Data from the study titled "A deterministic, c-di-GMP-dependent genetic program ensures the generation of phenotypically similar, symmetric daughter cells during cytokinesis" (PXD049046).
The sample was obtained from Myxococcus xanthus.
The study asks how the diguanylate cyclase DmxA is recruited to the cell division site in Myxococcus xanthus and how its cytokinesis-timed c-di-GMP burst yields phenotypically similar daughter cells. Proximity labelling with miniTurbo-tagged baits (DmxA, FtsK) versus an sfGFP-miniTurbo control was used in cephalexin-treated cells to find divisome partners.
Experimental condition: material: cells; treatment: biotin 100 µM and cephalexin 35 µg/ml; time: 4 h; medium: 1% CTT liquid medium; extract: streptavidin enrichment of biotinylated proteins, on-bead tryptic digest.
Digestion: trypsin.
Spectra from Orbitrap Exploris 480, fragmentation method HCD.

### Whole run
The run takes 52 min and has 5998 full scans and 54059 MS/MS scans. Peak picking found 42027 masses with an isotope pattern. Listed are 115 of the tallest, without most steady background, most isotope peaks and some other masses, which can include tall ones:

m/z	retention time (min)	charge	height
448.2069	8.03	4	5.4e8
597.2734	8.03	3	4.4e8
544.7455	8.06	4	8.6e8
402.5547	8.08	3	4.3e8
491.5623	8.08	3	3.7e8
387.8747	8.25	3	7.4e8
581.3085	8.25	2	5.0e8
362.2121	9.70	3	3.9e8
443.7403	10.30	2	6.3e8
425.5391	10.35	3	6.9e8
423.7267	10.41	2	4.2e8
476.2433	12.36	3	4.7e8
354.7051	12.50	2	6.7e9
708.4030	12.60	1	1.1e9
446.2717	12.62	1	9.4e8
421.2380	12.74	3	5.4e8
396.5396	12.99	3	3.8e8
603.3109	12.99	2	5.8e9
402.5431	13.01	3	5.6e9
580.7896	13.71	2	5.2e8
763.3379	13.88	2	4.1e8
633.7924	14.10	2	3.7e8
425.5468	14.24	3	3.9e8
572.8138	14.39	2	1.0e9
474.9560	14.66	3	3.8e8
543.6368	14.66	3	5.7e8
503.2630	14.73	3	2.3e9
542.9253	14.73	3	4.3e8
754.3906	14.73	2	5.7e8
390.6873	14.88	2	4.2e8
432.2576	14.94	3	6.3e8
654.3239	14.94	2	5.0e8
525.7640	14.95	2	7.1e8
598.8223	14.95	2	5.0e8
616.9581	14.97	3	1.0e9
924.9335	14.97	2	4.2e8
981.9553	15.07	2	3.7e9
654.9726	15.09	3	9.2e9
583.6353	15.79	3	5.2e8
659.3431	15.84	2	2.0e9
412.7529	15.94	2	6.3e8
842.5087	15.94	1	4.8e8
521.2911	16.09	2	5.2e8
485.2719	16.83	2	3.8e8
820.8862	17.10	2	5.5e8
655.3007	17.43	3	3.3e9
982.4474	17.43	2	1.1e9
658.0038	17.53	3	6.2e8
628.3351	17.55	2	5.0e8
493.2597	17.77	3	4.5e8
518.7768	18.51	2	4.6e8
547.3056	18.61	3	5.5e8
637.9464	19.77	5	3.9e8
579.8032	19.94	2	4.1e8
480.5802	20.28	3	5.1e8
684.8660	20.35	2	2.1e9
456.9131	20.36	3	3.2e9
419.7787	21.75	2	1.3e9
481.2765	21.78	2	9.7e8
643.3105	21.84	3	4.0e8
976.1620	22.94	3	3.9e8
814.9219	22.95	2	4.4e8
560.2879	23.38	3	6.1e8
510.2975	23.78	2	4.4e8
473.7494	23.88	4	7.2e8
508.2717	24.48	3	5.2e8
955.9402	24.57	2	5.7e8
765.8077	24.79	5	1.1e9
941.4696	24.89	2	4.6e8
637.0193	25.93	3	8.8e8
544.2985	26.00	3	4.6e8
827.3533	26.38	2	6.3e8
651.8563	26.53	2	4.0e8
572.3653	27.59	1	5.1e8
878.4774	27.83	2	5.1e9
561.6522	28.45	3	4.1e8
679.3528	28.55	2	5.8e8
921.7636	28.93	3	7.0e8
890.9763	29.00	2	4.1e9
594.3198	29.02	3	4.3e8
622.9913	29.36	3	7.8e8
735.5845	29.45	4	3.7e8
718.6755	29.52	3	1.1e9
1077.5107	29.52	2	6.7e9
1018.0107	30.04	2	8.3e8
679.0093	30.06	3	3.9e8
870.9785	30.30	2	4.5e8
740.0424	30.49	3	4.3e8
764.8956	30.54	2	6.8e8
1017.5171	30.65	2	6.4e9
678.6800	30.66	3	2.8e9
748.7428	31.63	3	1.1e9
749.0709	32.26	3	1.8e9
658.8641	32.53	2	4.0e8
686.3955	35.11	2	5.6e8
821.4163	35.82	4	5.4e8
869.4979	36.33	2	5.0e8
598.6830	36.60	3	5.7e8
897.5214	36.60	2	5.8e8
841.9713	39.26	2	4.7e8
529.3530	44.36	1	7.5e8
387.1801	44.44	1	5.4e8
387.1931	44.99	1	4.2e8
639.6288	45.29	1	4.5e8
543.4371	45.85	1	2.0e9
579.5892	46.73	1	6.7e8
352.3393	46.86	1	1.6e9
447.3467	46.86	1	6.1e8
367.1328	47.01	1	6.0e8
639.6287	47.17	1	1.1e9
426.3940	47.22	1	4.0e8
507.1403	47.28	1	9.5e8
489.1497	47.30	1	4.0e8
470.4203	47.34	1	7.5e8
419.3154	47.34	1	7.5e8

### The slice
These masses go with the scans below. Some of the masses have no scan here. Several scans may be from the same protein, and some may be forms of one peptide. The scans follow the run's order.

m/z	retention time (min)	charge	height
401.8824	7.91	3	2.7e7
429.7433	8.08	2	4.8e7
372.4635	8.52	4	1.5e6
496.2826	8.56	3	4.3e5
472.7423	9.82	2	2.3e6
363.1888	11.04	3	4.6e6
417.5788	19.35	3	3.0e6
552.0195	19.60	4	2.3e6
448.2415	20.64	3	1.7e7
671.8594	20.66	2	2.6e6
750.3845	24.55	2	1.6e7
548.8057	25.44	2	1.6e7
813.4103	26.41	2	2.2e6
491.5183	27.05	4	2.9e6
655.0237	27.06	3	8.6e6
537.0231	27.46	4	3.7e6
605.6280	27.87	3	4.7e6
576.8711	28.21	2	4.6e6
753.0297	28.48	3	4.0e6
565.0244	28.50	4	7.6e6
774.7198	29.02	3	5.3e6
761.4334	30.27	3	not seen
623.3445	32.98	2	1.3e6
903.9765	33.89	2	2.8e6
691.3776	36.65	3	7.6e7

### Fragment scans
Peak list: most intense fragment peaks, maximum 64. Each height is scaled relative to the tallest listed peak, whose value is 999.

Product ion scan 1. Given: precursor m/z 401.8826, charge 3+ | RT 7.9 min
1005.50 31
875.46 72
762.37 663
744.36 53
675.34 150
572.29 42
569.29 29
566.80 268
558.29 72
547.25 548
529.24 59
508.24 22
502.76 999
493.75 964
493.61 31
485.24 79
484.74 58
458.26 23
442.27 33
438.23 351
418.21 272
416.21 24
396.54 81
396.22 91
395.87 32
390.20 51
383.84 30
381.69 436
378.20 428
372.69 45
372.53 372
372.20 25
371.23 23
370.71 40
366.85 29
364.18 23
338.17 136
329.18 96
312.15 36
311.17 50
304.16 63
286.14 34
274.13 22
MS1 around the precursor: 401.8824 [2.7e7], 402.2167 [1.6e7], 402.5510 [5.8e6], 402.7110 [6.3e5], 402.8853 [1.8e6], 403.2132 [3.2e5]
Peak labels: {"y2+ +ER": 304.16, "y3+ +N": 418.21, "y4+ +E": 547.25, "y4++": 274.13, "y5+ +K": 675.34, "y5++": 338.17, "y6+ +S": 762.37, "y6++": 381.69, "y7+ +I": 875.46, "y7++": 438.23, "y8++ +E": 502.76, "y9++ +K": 566.80, "y9+++": 378.20, "b3+ +AKE": 329.18, "b4+ +I": 442.27, "y4-H2O+": 529.24, "y6-H2O+": 744.36, "y6-H2O++": 372.69, "y8-H2O++": 493.75, "y9-NH3++": 558.29, "b3-H2O+": 311.17, "b3-NH3+": 312.15, "KEI internal": 371.23, "KEIS internal": 458.26}
Ranked matches: {"AKEISKENER": "high"}
From: Long-chain-fatty-acid CoA ligase (MXAN_1528, Q1DC43)

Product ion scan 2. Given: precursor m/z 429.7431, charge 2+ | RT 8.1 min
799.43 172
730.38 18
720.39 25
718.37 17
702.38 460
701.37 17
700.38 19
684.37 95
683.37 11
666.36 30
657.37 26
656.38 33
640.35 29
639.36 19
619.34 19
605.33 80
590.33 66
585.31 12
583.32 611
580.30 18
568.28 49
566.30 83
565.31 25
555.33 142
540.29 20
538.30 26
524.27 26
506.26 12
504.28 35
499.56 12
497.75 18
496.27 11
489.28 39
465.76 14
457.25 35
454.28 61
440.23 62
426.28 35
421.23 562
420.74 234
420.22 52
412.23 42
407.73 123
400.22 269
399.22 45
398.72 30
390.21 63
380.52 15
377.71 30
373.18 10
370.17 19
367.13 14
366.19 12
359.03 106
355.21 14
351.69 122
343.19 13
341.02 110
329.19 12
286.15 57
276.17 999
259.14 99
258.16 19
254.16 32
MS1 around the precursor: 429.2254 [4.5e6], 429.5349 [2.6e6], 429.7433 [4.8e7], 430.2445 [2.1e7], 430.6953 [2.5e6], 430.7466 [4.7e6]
Peak labels: {"y2+ +TR": 276.17, "y4+ +VE": 504.28, "y5+ +T": 605.33, "y6+ +P": 702.38, "y6++": 351.69, "b2+ +RP": 254.16, "b3+ +T": 355.21, "b4+ +V": 454.28, "b5+ +E": 583.32, "b6+ +T": 684.37, "y2-H2O+": 258.16, "y2-NH3+": 259.14, "b5-H2O+": 565.31, "b5-NH3+": 566.30, "b6-H2O+": 666.36, "a4+": 426.28, "a5+": 555.33, "a6+": 656.38, "precursor-H2O++": 420.74, "precursor-NH3++": 421.23}
Ranked matches: {"RPTVETR": "high"}
From: Long-chain-fatty-acid CoA ligase (MXAN_1528, Q1DC43)

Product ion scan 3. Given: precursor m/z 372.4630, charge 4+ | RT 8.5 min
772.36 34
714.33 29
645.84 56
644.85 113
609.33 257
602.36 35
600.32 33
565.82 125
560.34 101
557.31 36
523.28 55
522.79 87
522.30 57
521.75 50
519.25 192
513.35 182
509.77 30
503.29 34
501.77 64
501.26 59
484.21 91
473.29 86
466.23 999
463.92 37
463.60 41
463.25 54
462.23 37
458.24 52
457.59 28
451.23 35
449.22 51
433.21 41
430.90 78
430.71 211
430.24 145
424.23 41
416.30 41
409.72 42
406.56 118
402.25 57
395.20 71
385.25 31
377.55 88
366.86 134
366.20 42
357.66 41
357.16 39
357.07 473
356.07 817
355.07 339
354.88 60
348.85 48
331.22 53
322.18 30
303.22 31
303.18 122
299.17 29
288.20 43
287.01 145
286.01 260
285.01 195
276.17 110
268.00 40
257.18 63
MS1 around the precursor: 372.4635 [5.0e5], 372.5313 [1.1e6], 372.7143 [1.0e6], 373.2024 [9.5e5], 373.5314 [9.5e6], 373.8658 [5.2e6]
Peak labels: {"y2+ +TR": 276.17, "y9++": 522.30, "y10++ +S": 565.82, "y10+++": 377.55, "y11++ +S": 609.33, "y11+++": 406.56, "y12++ +A": 644.85, "y12+++": 430.24, "y13+++ +V": 463.25, "y11-H2O++": 600.32}
Ranked matches: {"VVASSGKRPTVETR": "fairly high"}
From: Long-chain-fatty-acid CoA ligase (MXAN_1528, Q1DC43)

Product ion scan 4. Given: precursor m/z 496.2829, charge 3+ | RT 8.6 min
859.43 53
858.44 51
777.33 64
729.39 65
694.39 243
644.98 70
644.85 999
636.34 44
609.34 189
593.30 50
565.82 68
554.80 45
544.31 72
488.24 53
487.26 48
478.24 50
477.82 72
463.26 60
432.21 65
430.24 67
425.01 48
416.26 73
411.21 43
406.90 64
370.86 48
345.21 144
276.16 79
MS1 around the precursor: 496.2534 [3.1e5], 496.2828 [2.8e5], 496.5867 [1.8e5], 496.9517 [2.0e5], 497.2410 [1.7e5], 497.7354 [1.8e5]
The same neutral mass as scan 3, at another charge and at about the same time. Shared peaks include scan 3's y2+, y10++, y11++, y12++ and y13+++.
Peak labels: {"y2+ +TR": 276.16, "y10++": 565.82, "y11++ +S": 609.34, "y12++ +A": 644.85, "y13++ +V": 694.39, "y13+++": 463.26, "y4-NH3+": 487.26, "y12-NH3++": 636.34}
Ranked matches: {"VVASSGKRPTVETR": "fairly high"}
From: Long-chain-fatty-acid CoA ligase (MXAN_1528, Q1DC43)
Probably co-isolated: ASTQVAAEGQQAPTK/3 at m/z 496.25, with y3+ 345.21, y5+ 544.31, y7+ 729.39, y8+ 858.44

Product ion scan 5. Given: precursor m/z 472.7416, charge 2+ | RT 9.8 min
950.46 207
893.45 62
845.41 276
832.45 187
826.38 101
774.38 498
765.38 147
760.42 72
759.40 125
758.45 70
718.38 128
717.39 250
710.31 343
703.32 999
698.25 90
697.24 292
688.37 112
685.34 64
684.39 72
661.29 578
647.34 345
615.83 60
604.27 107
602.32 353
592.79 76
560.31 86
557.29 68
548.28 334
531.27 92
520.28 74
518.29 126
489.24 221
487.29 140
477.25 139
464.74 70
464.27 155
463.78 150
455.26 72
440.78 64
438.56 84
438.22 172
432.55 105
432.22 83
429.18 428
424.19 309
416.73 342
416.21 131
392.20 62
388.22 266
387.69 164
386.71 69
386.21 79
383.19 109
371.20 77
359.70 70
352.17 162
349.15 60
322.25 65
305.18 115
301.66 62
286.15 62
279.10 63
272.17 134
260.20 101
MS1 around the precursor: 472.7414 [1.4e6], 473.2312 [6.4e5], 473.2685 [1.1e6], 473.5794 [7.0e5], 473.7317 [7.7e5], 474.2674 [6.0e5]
Peak labels: {"y4+": 489.24, "y5+ +D": 604.27, "y6+ +G": 661.29, "y7+ +L": 774.38, "y7++": 387.69, "y8+ +A": 845.41}
Ranked matches: {"VALGDQGER": "high"}
From: Long-chain-fatty-acid CoA ligase (MXAN_1528, Q1DC43)

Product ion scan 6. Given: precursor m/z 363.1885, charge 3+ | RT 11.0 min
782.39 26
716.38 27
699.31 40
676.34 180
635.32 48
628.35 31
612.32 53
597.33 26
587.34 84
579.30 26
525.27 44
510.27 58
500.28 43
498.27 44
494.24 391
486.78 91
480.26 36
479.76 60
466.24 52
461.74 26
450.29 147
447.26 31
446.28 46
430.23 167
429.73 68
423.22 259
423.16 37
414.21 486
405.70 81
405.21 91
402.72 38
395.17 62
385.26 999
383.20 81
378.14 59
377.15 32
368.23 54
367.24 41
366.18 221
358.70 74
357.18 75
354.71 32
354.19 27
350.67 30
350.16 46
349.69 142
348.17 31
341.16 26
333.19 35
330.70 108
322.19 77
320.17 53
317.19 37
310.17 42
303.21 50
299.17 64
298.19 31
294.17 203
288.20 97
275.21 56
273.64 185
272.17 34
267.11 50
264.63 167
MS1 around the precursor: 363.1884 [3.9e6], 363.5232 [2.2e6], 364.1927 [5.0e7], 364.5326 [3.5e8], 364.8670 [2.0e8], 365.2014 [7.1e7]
Peak labels: {"y2+ +RK": 303.21, "y3+ +F": 450.29, "y4+ +H": 587.34, "y4++": 294.17, "y5+ +E": 716.38, "y5++": 358.70, "y6++ +E": 423.22, "y7++ +L": 479.76, "y7+++": 320.17, "y5-H2O++": 349.69, "y6-H2O++": 414.21, "precursor-H2O+++": 357.18}
Ranked matches: {"ELEEHFRK": "high"}
From: Long-chain-fatty-acid CoA ligase (MXAN_1528, Q1DC43)

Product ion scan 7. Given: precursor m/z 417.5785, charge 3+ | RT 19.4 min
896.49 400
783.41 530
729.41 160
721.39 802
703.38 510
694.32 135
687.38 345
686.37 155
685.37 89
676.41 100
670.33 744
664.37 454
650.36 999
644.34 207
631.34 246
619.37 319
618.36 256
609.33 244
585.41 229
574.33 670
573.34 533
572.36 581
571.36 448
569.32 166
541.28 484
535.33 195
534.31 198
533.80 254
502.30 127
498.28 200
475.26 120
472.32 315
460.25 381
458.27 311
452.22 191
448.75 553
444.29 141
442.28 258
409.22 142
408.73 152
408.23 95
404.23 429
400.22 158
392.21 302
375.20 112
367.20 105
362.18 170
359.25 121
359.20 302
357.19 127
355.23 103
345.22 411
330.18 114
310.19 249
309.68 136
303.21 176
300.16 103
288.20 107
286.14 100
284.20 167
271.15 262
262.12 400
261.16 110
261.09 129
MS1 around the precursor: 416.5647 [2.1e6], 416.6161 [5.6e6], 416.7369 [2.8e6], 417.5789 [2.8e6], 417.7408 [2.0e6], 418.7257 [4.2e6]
Peak labels: {"y4+": 404.23, "y5+ +H": 541.28, "y5++": 271.15, "y6+ +E": 670.33, "y7+ +L": 783.41, "y7++": 392.21, "y8+ +L": 896.49, "y8++": 448.75, "y9++ +V": 498.28, "y10++ +A": 533.80, "y11++ +A": 569.32, "b4+": 355.23, "y3-NH3+": 330.18, "AVL internal": 284.20}
Ranked matches: {"LAAVLLEHGATR": "high"}
From: RNA signal recognition particle (BHS09_15775, A0AAE6KSL5)

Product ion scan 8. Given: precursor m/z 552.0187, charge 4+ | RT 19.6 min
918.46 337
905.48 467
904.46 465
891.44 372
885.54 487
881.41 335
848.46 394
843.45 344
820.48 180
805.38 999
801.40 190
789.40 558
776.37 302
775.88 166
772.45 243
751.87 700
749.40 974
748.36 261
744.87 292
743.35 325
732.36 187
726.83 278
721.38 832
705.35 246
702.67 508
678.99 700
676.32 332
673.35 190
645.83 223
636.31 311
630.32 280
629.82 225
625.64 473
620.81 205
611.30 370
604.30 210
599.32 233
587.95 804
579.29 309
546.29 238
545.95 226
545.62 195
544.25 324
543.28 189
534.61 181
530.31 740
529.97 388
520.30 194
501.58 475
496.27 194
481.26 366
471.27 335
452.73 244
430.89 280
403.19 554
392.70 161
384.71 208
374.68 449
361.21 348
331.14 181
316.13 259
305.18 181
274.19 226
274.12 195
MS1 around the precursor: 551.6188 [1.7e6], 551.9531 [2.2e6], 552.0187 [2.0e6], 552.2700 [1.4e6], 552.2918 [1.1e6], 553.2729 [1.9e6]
Peak labels: {"y2+ +VR": 274.19, "y7++": 471.27, "y10++ +YAD": 645.83, "y10+++": 430.89, "y12++ +PD": 751.87, "y12+++": 501.58, "y13++ +V": 801.40, "y13+++": 534.61, "y14++ +C(cam)": 881.41, "y14+++": 587.95, "y15+++ +L": 625.64, "y16+++ +C(cam)": 678.99, "y17+++ +A": 702.67, "b3+ +VAC(cam)": 331.14, "y6-NH3++": 384.71, "y12-NH3++": 743.35}
Ranked matches: {"VAC(cam)LC(cam)VPDYADRPREEVR": "high"}
From: Long-chain-fatty-acid CoA ligase (MXAN_1528, Q1DC43)

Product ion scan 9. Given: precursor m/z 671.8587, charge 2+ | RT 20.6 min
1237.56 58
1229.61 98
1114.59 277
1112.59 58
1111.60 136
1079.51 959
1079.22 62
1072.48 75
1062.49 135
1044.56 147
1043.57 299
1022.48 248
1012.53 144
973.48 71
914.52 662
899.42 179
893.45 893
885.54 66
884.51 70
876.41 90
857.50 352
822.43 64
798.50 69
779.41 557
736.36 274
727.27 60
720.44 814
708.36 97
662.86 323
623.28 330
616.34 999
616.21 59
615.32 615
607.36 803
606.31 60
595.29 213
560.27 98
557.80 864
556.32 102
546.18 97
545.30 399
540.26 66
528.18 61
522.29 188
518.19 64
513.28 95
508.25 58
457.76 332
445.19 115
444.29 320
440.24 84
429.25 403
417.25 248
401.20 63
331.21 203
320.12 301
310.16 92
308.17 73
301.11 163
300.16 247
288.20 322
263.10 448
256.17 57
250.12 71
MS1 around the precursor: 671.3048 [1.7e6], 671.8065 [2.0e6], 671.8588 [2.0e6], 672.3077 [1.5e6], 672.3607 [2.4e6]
Peak labels: {"y3+ +VGR": 331.21, "y4+ +L": 444.29, "y5+ +Y": 607.36, "y6+ +L": 720.44, "y7+ +H": 857.50, "y7++": 429.25, "y8+ +G": 914.52, "y8++": 457.76, "y9+ +E": 1043.57, "y9++": 522.29, "y10+ +A": 1114.59, "y10++": 557.80, "y11++ +D": 615.32, "b3+ +LDA": 300.16, "b6+ +EGH": 623.28, "b7+ +L": 736.36, "b8+ +Y": 899.42, "y9-H2O++": 513.28, "y11-H2O++": 606.31, "a6+": 595.29, "a7+": 708.36, "precursor-H2O++": 662.86, "GHL internal": 308.17}
Ranked matches: {"LDAEGHLYLVGR": "high"}
From: Long-chain-fatty-acid CoA ligase (MXAN_1528, Q1DC43)

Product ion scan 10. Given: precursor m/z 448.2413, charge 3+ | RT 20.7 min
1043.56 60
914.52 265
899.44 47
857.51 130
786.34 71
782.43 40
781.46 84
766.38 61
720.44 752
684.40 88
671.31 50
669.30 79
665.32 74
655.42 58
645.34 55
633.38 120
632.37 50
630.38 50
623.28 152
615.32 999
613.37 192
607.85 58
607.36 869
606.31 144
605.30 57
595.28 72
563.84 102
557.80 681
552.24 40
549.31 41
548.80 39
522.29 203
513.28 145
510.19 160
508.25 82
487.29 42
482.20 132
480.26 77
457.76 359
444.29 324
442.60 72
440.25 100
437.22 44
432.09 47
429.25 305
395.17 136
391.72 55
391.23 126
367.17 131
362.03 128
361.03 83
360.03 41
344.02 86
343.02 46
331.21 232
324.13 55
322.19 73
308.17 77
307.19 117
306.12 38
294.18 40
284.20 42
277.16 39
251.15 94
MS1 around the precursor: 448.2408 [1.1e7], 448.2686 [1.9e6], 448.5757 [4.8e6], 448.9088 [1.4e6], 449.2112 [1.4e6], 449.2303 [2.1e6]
Same neutral mass as scan 9, at another charge and at about the same time. Shared peaks include that scan's y7+, y7++, y8+, y8++, y9+, y9++, y10++ and y11++.
Peak labels: {"y3+ +VGR": 331.21, "y4+ +L": 444.29, "y5+ +Y": 607.36, "y6+ +L": 720.44, "y7+ +H": 857.51, "y7++": 429.25, "y8+ +G": 914.52, "y8++": 457.76, "y9+ +E": 1043.56, "y9++": 522.29, "y10++ +A": 557.80, "y11++ +D": 615.32, "b6+": 623.28, "y9-H2O++": 513.28, "y10-H2O++": 548.80, "y11-H2O++": 606.31, "a6+": 595.28, "HL internal": 251.15, "LY internal": 277.16, "EGH-H2O internal": 306.12, "GHL internal": 308.17, "EGH internal": 324.13, "AEGH internal": 395.17, "EGHL internal": 437.22, "y10-H2O++ iso1": 549.31}
Ranked matches: {"LDAEGHLYLVGR": "high"}
From: Long-chain-fatty-acid CoA ligase (MXAN_1528, Q1DC43)

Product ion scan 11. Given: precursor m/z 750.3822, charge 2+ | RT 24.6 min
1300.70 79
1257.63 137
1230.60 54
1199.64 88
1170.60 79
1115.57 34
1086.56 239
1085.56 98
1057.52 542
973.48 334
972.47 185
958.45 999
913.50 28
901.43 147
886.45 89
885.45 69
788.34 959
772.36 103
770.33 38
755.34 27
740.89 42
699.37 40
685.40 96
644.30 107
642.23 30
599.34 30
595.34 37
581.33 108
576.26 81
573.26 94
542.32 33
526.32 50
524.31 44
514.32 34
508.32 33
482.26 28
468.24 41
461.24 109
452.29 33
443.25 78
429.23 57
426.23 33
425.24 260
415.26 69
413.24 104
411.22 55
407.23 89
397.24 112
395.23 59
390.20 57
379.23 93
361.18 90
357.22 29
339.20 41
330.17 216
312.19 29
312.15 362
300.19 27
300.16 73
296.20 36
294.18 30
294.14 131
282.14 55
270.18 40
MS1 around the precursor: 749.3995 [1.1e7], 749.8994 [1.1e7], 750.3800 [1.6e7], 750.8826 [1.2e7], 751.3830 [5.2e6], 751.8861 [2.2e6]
Peak labels: {"y4+": 390.20, "y5+ +A": 461.24, "y6+ +D": 576.26, "y8+ +PD": 788.34, "y9+ +L": 901.43, "y10+ +G": 958.45, "y11+ +V": 1057.52, "y12+ +I": 1170.60, "y13+ +S": 1257.63, "b3+ +ELS": 330.17, "b4+ +I": 443.25, "b5+ +V": 542.32, "b6+ +G": 599.34, "y8-H2O+": 770.33, "b3-H2O+": 312.15, "b4-H2O+": 425.24, "b5-H2O+": 524.31, "b6-H2O+": 581.33, "a4+": 415.26, "a5+": 514.32, "IVG internal": 270.18, "SIV internal": 300.19}
Ranked matches: {"ELSIVGLPDDAGGEK": "high"}
From: Long-chain-fatty-acid CoA ligase (MXAN_1528, Q1DC43)
Probably co-isolated: TPTLLSLQAPDGER/2 at m/z 749.40, with b3+ 300.16, y3+ 361.18, b4+ 413.24, b5+ 526.32, y5+ 573.26, y6+ 644.30, y7+ 772.36, y8+ 885.45, y9+ 972.47, y10+ 1085.56

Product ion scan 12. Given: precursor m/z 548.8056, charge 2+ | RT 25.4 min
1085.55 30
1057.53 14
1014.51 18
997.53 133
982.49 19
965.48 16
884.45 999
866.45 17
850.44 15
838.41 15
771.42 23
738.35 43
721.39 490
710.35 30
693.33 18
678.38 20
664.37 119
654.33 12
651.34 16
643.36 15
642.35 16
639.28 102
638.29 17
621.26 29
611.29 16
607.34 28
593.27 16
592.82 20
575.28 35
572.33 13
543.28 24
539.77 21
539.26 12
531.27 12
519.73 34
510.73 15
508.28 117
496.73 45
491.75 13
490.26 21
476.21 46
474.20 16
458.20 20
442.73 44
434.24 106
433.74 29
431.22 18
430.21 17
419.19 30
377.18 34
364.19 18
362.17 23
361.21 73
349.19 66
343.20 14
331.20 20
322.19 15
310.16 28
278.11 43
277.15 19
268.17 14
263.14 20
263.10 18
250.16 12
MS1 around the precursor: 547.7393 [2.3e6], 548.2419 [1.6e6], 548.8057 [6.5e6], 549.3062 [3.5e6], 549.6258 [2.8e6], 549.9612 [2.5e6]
Peak labels: {"y3+ +DVK": 361.21, "y4+ +F": 508.28, "y5+ +V": 607.34, "y6+ +G": 664.37, "y7+ +G": 721.39, "y8+ +Y": 884.45, "y8++": 442.73, "y9+ +L": 997.53, "b5+": 490.26, "y8-H2O+": 866.45, "FD internal": 263.10, "LY internal": 277.15, "YGG internal": 278.11, "VFD internal": 362.17, "YGGV internal": 377.18, "GVFD internal": 419.19}
Ranked matches: {"VLYGGVFDVK": "high"}
From: Long-chain-fatty-acid CoA ligase (MXAN_1528, Q1DC43)
Probably co-isolated: SLYVVAQDQALHFR/3 at m/z 549.63, with y2+ 322.19, b3+ 364.19, y4+ 572.33, y6+ 771.42, y8+ 1014.51, y9+ 1085.55

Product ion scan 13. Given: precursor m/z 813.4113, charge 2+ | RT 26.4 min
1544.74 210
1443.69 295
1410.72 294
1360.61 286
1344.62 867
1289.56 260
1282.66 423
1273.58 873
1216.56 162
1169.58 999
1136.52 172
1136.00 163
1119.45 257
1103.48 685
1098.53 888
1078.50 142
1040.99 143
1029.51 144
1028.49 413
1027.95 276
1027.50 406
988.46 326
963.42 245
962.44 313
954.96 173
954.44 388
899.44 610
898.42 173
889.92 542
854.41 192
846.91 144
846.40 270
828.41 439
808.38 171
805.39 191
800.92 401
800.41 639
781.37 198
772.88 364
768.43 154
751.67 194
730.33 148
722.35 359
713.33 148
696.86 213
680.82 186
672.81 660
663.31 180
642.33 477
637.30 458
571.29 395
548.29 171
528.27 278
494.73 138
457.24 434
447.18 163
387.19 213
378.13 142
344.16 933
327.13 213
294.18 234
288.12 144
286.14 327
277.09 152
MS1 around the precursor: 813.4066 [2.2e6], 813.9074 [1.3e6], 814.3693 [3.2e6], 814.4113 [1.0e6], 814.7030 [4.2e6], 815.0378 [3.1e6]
Peak labels: {"y2+ +FK": 294.18, "y5+ +GGY": 571.29, "y6+ +A": 642.33, "y7+ +W": 828.41, "y8+ +A": 899.44, "y9+ +Q": 1027.50, "y10+ +A": 1098.53, "y12+ +LA": 1282.66, "y13+ +Q": 1410.72, "b3+ +SQQ": 344.16, "b4+ +L": 457.24, "b5+ +A": 528.27, "b12+": 1169.58, "b3-NH3+": 327.13, "b8-NH3+": 781.37, "y9+ iso1": 1028.49}
Ranked matches: {"SQQLAAQAWAGGYFK": "fairly high"}
From: Acetyl-CoA acetyltransferase family protein (MXAN_6988, Q1CWX1)
Probably co-isolated: VADTM(ox)ESFTVAGIDSTHDEMLR/3 at m/z 814.37, with b3+ 286.14, b4+ 387.19, y4+ 548.29, y8+ 988.46, y9+ 1103.48, y10+ 1216.56, y11+ 1273.58, y12+ 1344.62, y13+ 1443.69, y14+ 1544.74

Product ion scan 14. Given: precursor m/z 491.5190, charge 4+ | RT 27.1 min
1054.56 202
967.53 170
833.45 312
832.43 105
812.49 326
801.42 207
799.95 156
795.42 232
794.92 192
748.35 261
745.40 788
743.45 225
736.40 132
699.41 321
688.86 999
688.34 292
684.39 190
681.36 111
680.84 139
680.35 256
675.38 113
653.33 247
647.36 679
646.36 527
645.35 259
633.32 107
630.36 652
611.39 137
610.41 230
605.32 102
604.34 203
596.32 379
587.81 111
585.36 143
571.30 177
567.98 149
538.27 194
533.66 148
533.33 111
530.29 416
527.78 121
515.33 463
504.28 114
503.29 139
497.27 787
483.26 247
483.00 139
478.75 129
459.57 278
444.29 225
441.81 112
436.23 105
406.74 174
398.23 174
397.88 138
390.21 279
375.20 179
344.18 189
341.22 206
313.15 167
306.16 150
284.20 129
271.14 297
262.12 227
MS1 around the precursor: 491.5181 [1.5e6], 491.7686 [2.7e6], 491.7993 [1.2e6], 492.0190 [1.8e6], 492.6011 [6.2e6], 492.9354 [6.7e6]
Peak labels: {"y4+": 444.29, "y5+ +A": 515.33, "y6+ +D": 630.36, "y7+ +L": 743.45, "y9+ +SH": 967.53, "y10+ +S": 1054.56, "y10++": 527.78, "y11++ +H": 596.32, "y11+++": 397.88, "y12++ +N": 653.33, "y13++ +A": 688.86, "y13+++": 459.57, "y14++ +I": 745.40, "y14+++": 497.27, "y15++ +V": 794.92, "y15+++": 530.29, "y16+++ +L": 567.98, "b2+ +NF": 262.12, "b3+ +L": 375.20, "y11-NH3++": 587.81, "y13-NH3++": 680.35, "y14-H2O++": 736.40, "VIA internal": 284.20, "IANH internal": 436.23, "y15++ iso1": 795.42}
Ranked matches: {"NFLVIANHSSHLDAGLVR": "high"}
From: Long-chain-fatty-acid CoA ligase (MXAN_1528, Q1DC43)

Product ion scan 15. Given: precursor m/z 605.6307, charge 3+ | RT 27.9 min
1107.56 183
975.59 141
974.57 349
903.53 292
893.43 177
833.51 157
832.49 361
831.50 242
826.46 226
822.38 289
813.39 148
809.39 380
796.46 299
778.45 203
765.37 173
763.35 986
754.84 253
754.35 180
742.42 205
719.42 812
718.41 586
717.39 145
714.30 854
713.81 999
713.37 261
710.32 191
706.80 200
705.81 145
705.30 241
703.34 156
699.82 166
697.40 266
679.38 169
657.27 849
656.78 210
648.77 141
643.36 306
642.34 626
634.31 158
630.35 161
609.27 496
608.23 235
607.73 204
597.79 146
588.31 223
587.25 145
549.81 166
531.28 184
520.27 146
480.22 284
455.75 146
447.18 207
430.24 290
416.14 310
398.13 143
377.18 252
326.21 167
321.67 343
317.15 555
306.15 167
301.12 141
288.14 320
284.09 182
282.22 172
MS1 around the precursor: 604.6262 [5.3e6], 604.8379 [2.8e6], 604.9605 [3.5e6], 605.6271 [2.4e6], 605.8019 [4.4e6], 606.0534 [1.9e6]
Peak labels: {"y4+": 480.22, "y5+ +E": 609.27, "y7+ +GV": 765.37, "y8+ +G": 822.38, "y9+ +A": 893.43, "b6+": 710.32, "b7+ +V": 809.39, "b11+": 1107.56}
Ranked matches: {"SGWEHLVIAGGVESMSR": "fairly high"}
From: Acetyl-CoA acetyltransferase family protein (MXAN_6988, Q1CWX1)
Probably co-isolated: FSAAITESLLR/2 at m/z 604.34, with b3+ 306.15, b4+ 377.18, y6+ 718.41, y7+ 831.50

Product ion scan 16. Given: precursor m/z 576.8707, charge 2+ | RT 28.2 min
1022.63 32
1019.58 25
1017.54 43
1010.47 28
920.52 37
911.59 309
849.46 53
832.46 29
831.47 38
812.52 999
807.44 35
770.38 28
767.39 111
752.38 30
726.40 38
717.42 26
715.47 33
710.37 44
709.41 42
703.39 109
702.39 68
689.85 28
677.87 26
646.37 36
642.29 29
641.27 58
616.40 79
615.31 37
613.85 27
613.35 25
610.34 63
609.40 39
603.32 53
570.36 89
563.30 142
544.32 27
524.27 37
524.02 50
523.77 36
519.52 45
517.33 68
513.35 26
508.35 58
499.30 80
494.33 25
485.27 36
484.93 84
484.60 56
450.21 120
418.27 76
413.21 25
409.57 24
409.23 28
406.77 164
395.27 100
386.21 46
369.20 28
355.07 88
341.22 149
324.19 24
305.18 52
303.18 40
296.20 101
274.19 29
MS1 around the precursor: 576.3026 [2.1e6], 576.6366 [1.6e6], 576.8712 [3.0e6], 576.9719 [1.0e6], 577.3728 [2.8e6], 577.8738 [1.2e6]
Peak labels: {"y3+ +TGK": 305.18, "y4+ +L": 418.27, "y5+ +V": 517.33, "y6+ +V": 616.40, "y7+ +V": 715.47, "y8+ +P": 812.52, "y8++": 406.77, "y9+ +V": 911.59, "b3+ +LQV": 341.22, "b3-NH3+": 324.19, "VPV internal": 296.20, "VPVV internal": 395.27, "PVVVL internal": 508.35, "PVVVLT internal": 609.40}
Ranked matches: {"LQVPVVVLTGK": "high"}
From: histidine kinase (BHS09_03715, A0AAE6FVM5)
Probably co-isolated: KLGTGLFGGEGFIM(ox)QR/3 at m/z 576.30, with y2+ 303.18, y3+ 450.21, y4+ 563.30, b6+ 570.36, y6+ 767.39, b9+ 831.47, y9+ 1010.47, b11+ 1017.54

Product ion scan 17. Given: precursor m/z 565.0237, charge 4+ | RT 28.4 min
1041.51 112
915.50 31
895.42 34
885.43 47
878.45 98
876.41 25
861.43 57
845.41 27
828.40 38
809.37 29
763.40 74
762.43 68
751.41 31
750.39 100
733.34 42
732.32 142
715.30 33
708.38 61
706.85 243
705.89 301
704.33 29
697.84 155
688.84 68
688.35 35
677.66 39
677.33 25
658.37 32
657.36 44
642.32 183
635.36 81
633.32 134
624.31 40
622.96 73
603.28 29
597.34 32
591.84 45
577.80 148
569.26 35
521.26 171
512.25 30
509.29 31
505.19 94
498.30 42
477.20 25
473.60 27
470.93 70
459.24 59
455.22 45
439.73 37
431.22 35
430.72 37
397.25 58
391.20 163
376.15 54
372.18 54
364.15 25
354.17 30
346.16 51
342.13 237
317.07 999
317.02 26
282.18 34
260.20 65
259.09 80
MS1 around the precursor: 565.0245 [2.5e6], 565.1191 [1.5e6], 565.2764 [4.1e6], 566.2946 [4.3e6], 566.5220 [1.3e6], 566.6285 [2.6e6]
Peak labels: {"y2+ +IK": 260.20, "y3+ +H": 397.25, "y4+ +T": 498.30, "y5+ +H": 635.36, "y6+ +D": 750.39, "y7+ +Q": 878.45, "y7++": 439.73, "y8+ +Y": 1041.51, "y8++": 521.26, "y9++ +L": 577.80, "y10++ +E": 642.32, "y14++": 885.43, "y15+++ +P": 622.96, "y16+++ +Y": 677.33, "b3+ +NIY": 391.20, "b5+ +PD": 603.28, "b6+ +E": 732.32, "b7+ +L": 845.41, "b17+++": 704.33, "y7-NH3+": 861.43, "y7-H2O++": 430.72, "y7-NH3++": 431.22, "y8-H2O++": 512.25, "y10-H2O++": 633.32, "y11-H2O++": 697.84, "b6-NH3+": 715.30, "EE internal": 259.09, "PDE internal": 342.13, "ELE-H2O internal": 354.17, "ELE internal": 372.18, "YPD internal": 376.15, "PDEL internal": 455.22, "YPDE internal": 505.19, "y16+++ iso1": 677.66}
Ranked matches: {"NIYPDELEELYQDHTHIK": "high"}
From: Long-chain-fatty-acid CoA ligase (MXAN_1528, Q1DC43)

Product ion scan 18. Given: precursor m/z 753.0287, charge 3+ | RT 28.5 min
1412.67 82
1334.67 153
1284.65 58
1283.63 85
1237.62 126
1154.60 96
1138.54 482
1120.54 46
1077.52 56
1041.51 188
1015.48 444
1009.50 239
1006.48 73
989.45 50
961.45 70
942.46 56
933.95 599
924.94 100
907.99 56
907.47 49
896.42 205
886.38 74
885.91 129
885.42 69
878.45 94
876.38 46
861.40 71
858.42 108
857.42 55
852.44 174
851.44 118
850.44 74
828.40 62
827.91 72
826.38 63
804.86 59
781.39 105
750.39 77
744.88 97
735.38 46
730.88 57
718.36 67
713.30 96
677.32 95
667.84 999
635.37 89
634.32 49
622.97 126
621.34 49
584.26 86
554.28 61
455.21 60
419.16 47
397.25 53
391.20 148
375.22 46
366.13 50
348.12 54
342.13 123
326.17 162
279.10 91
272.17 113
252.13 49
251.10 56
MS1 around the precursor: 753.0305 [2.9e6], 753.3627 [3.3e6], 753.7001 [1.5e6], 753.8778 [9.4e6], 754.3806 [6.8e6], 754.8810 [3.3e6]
The same neutral mass as scan 17, at another charge and at about the same time. Shared peaks include scan 17's y3+, y5+, y6+, y7+, y8+, y14++, y15+++ and y16+++.
Peak labels: {"y3+ +HIK": 397.25, "y5+ +HT": 635.37, "y6+ +D": 750.39, "y7+ +Q": 878.45, "y8+ +Y": 1041.51, "y9+ +L": 1154.60, "y10+ +E": 1283.63, "y11+ +E": 1412.67, "y13++ +EL": 827.91, "y14++ +D": 885.42, "y15++ +P": 933.95, "y15+++": 622.97, "y16++ +Y": 1015.48, "y16+++": 677.32, "b3+ +NIY": 391.20, "y15-H2O++": 924.94, "y16-H2O++": 1006.48, "PDE internal": 342.13, "PDELE internal": 584.26, "PDELEE internal": 713.30}
Ranked matches: {"NIYPDELEELYQDHTHIK": "high"}
From: Long-chain-fatty-acid CoA ligase (MXAN_1528, Q1DC43)
Probably co-isolated: ATPVELDFMQVEK/2 at m/z 753.88, with y3+ 375.22, y5+ 634.32, y6+ 781.39, y7+ 896.42, y8+ 1009.50, y9+ 1138.54, y10+ 1237.62, y11+ 1334.67

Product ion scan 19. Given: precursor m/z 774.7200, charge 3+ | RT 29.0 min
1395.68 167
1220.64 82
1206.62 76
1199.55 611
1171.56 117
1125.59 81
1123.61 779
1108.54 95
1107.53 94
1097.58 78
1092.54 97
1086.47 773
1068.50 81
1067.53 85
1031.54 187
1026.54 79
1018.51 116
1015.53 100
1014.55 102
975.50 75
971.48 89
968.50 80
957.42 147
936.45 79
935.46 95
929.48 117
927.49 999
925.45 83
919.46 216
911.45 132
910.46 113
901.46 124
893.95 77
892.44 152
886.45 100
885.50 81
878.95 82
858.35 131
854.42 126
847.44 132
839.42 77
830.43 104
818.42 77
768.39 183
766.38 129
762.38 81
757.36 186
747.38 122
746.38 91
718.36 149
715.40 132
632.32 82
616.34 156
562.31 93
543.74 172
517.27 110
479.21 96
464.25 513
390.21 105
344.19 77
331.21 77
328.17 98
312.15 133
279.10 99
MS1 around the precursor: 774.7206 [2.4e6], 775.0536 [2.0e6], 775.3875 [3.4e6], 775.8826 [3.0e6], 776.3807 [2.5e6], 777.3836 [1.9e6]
Peak labels: {"y3+ +VGR": 331.21, "y5+ +AD": 517.27, "y6+ +V": 616.34, "y7+ +V": 715.40, "y8+ +D": 830.43, "y9+ +P": 927.49, "y9++": 464.25, "y11+ +PV": 1123.61, "y11++": 562.31, "y18++": 975.50, "b7+": 858.35, "b8+ +V": 957.42, "b8++": 479.21, "b9+ +E": 1086.47, "b9++": 543.74, "b10+ +I": 1199.55, "b12+ +PV": 1395.68, "y9-NH3+": 910.46, "y19-NH3++": 1031.54, "a10+": 1171.56, "VPD internal": 312.15}
Ranked matches: {"ENERAEEVEIPVPDVVADVGR": "high"}
From: Long-chain-fatty-acid CoA ligase (MXAN_1528, Q1DC43)

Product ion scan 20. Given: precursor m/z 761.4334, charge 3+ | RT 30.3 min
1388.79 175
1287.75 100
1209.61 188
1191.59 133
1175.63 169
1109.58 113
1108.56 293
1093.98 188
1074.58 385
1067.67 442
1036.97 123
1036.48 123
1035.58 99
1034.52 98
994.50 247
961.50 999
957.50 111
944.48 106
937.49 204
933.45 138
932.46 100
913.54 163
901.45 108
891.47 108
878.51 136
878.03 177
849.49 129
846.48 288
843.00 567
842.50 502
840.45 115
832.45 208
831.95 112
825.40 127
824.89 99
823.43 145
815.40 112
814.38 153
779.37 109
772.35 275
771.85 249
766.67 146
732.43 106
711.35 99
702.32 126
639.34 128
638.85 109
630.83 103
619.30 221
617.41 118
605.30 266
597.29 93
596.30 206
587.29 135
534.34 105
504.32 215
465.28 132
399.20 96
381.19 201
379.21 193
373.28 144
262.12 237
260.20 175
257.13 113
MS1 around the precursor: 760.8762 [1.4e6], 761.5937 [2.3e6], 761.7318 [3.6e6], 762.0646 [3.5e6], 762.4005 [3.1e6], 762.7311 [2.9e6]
Peak labels: {"y9+": 1067.67, "y9++": 534.34, "y11+ +GY": 1287.75, "y12+ +T": 1388.79, "y15++ +PVV": 842.50, "y16++ +A": 878.03, "y17++ +A": 913.54, "y15++ iso1": 843.00}
Ranked matches: {"VTAGQAAPVVTGYPAILEQIRK": "fairly high"}
From: ABC3 transporter permease C-terminal domain-containing protein (MXAN_2428, Q1D9M5)
Probably co-isolated: IITHPNFNGNTLDNDIMLIK/3 at m/z 761.73, with y2+ 260.20, y3+ 373.28, b4+ 465.28, y4+ 504.32, y5+ 617.41, y7+ 846.48, b8+ 937.49, b10+ 1108.56, b11+ 1209.61

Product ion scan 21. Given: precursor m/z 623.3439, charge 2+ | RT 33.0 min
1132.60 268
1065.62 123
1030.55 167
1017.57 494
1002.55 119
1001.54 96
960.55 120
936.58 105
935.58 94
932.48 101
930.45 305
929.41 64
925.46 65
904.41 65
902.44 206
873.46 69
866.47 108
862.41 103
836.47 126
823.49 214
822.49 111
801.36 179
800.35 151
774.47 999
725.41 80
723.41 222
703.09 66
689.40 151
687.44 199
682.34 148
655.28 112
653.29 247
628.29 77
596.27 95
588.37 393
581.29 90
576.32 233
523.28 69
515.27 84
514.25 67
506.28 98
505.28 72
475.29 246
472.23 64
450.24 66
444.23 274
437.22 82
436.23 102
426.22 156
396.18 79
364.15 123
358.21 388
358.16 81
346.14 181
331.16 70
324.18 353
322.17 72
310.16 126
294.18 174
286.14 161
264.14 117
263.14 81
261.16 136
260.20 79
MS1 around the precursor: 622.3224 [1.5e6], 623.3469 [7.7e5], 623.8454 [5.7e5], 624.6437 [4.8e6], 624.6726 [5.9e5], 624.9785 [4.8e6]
Peak labels: {"y2+ +LK": 260.20, "y4+ +SQ": 475.29, "y5+ +L": 588.37, "y6+ +V": 687.44, "y7+ +S": 774.47, "y8+ +W": 960.55, "y9+ +G": 1017.57, "y10+ +D": 1132.60, "b3+ +LDG": 286.14}
Ranked matches: {"LDGWSVLSQLK": "high"}
From: histidine kinase (BHS09_03715, A0AAE6FVM5)
Probably co-isolated: ALGRPLDVLEFGC(cam)GFGR/3 at m/z 621.99, with y4+ 436.23, y6+ 653.29, b7+ 723.41, y7+ 800.35, b8+ 822.49

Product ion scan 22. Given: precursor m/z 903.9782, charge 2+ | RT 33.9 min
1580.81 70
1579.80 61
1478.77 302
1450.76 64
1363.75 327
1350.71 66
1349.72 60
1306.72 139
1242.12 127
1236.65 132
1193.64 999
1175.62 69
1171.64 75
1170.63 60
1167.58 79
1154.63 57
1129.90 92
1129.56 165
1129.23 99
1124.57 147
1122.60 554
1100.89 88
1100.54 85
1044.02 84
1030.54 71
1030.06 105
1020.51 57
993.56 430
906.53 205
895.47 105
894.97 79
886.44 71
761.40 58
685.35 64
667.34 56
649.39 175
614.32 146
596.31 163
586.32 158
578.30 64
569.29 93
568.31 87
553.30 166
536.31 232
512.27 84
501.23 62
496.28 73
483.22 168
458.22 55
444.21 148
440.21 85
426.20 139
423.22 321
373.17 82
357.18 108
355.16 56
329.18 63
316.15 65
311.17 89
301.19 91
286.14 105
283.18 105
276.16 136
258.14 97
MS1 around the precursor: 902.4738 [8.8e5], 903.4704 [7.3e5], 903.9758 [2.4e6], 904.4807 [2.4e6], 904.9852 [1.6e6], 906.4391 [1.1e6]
Peak labels: {"y2+ +EK": 276.16, "y3+ +F": 423.22, "y4+ +L": 536.31, "y5+ +L": 649.39, "y8+ +GTV": 906.53, "y9+ +S": 993.56, "y10+ +E": 1122.60, "y11+ +A": 1193.64, "y12+ +L": 1306.72, "y13+ +G": 1363.75, "y14+ +D": 1478.77, "b4+": 329.18, "b5+ +D": 444.21, "b6+ +G": 501.23, "b7+ +L": 614.32, "b8+ +A": 685.35, "y2-H2O+": 258.14, "y11-H2O+": 1175.62, "b4-H2O+": 311.17, "b5-H2O+": 426.20, "b6-H2O+": 483.22, "b7-H2O+": 596.31, "b8-H2O+": 667.34, "a4+": 301.19, "a7+": 586.32, "precursor-H2O++": 894.97, "precursor-NH3++": 895.47, "LDG internal": 286.14, "SLD internal": 316.15, "DGLA internal": 357.18, "GSLD internal": 373.17}
Ranked matches: {"AGSLDGLAESGTVLLFEK": "high"}
From: ABC3 transporter permease C-terminal domain-containing protein (MXAN_2428, Q1D9M5)

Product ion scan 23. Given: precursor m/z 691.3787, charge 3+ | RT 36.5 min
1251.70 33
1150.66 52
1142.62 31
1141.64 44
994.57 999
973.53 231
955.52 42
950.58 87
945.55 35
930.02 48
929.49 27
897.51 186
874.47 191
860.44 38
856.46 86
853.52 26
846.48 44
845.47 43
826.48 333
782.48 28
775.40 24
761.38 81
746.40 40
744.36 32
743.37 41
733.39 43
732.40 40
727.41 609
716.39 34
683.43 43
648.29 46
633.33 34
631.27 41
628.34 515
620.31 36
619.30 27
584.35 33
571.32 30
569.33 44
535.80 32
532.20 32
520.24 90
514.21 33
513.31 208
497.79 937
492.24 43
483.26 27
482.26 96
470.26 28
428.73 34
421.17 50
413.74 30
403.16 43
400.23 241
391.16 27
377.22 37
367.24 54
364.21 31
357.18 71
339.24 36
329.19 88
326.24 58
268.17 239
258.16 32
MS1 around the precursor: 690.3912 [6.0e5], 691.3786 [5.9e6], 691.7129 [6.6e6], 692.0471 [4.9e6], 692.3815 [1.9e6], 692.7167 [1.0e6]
Peak labels: -
Ranked matches: not identified

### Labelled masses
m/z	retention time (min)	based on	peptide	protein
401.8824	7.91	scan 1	AKEISKENER	Long-chain-fatty-acid CoA ligase (Q1DC43)
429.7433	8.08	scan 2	RPTVETR	Long-chain-fatty-acid CoA ligase (Q1DC43)
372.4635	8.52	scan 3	VVASSGKRPTVETR	Long-chain-fatty-acid CoA ligase (Q1DC43)
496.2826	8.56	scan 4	VVASSGKRPTVETR	Long-chain-fatty-acid CoA ligase (Q1DC43)
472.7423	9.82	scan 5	VALGDQGER	Long-chain-fatty-acid CoA ligase (Q1DC43)
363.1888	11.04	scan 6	ELEEHFRK	Long-chain-fatty-acid CoA ligase (Q1DC43)
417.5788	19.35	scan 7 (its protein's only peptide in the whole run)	LAAVLLEHGATR	RNA signal recognition particle (A0AAE6KSL5) (rests on one peptide)
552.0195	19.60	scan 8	VAC(cam)LC(cam)VPDYADRPREEVR	Long-chain-fatty-acid CoA ligase (Q1DC43)
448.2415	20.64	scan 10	LDAEGHLYLVGR	Long-chain-fatty-acid CoA ligase (Q1DC43)
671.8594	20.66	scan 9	LDAEGHLYLVGR	Long-chain-fatty-acid CoA ligase (Q1DC43)
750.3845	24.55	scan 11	ELSIVGLPDDAGGEK	Long-chain-fatty-acid CoA ligase (Q1DC43)
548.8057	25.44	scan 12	VLYGGVFDVK	Long-chain-fatty-acid CoA ligase (Q1DC43)
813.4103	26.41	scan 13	SQQLAAQAWAGGYFK	Acetyl-CoA acetyltransferase family protein (Q1CWX1)
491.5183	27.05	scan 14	NFLVIANHSSHLDAGLVR	Long-chain-fatty-acid CoA ligase (Q1DC43)
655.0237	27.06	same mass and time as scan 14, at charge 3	NFLVIANHSSHLDAGLVR	Long-chain-fatty-acid CoA ligase (Q1DC43)
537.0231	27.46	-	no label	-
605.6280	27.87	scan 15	SGWEHLVIAGGVESMSR	Acetyl-CoA acetyltransferase family protein (Q1CWX1)
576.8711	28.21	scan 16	LQVPVVVLTGK	histidine kinase (A0AAE6FVM5)
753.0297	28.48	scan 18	NIYPDELEELYQDHTHIK	Long-chain-fatty-acid CoA ligase (Q1DC43)
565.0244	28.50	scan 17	NIYPDELEELYQDHTHIK	Long-chain-fatty-acid CoA ligase (Q1DC43)
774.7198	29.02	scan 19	ENERAEEVEIPVPDVVADVGR	Long-chain-fatty-acid CoA ligase (Q1DC43)
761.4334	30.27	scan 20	VTAGQAAPVVTGYPAILEQIRK	ABC3 transporter permease C-terminal domain-containing protein (Q1D9M5)
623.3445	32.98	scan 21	LDGWSVLSQLK	histidine kinase (A0AAE6FVM5)
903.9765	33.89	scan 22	AGSLDGLAESGTVLLFEK	ABC3 transporter permease C-terminal domain-containing protein (Q1D9M5)
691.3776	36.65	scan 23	no label	-

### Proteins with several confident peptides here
- Scans 1, 2, 3, 4, 5, 6, 8, 9, 10, 11, 12, 14, 17, 18 and 19: 12 peptides of Long-chain-fatty-acid CoA ligase (MXAN_1528, Q1DC43). These scans cover residues 981-992, 1004-1054, 1056-1063, 1194-1234, 1243-1252 and 1264-1290 of its 1470 residues.
- Scans 13 and 15: 2 peptides of Acetyl-CoA acetyltransferase family protein (MXAN_6988, Q1CWX1). These scans cover residues 108-124 and 174-188 of its 403 residues.
- Scans 16 and 21: 2 peptides of histidine kinase (BHS09_03715, A0AAE6FVM5). These scans cover residues 663-673 and 802-812 of its 981 residues.
- Scans 20 and 22: 2 peptides of ABC3 transporter permease C-terminal domain-containing protein (MXAN_2428, Q1D9M5). These scans cover residues 67-88 and 136-153 of its 433 residues.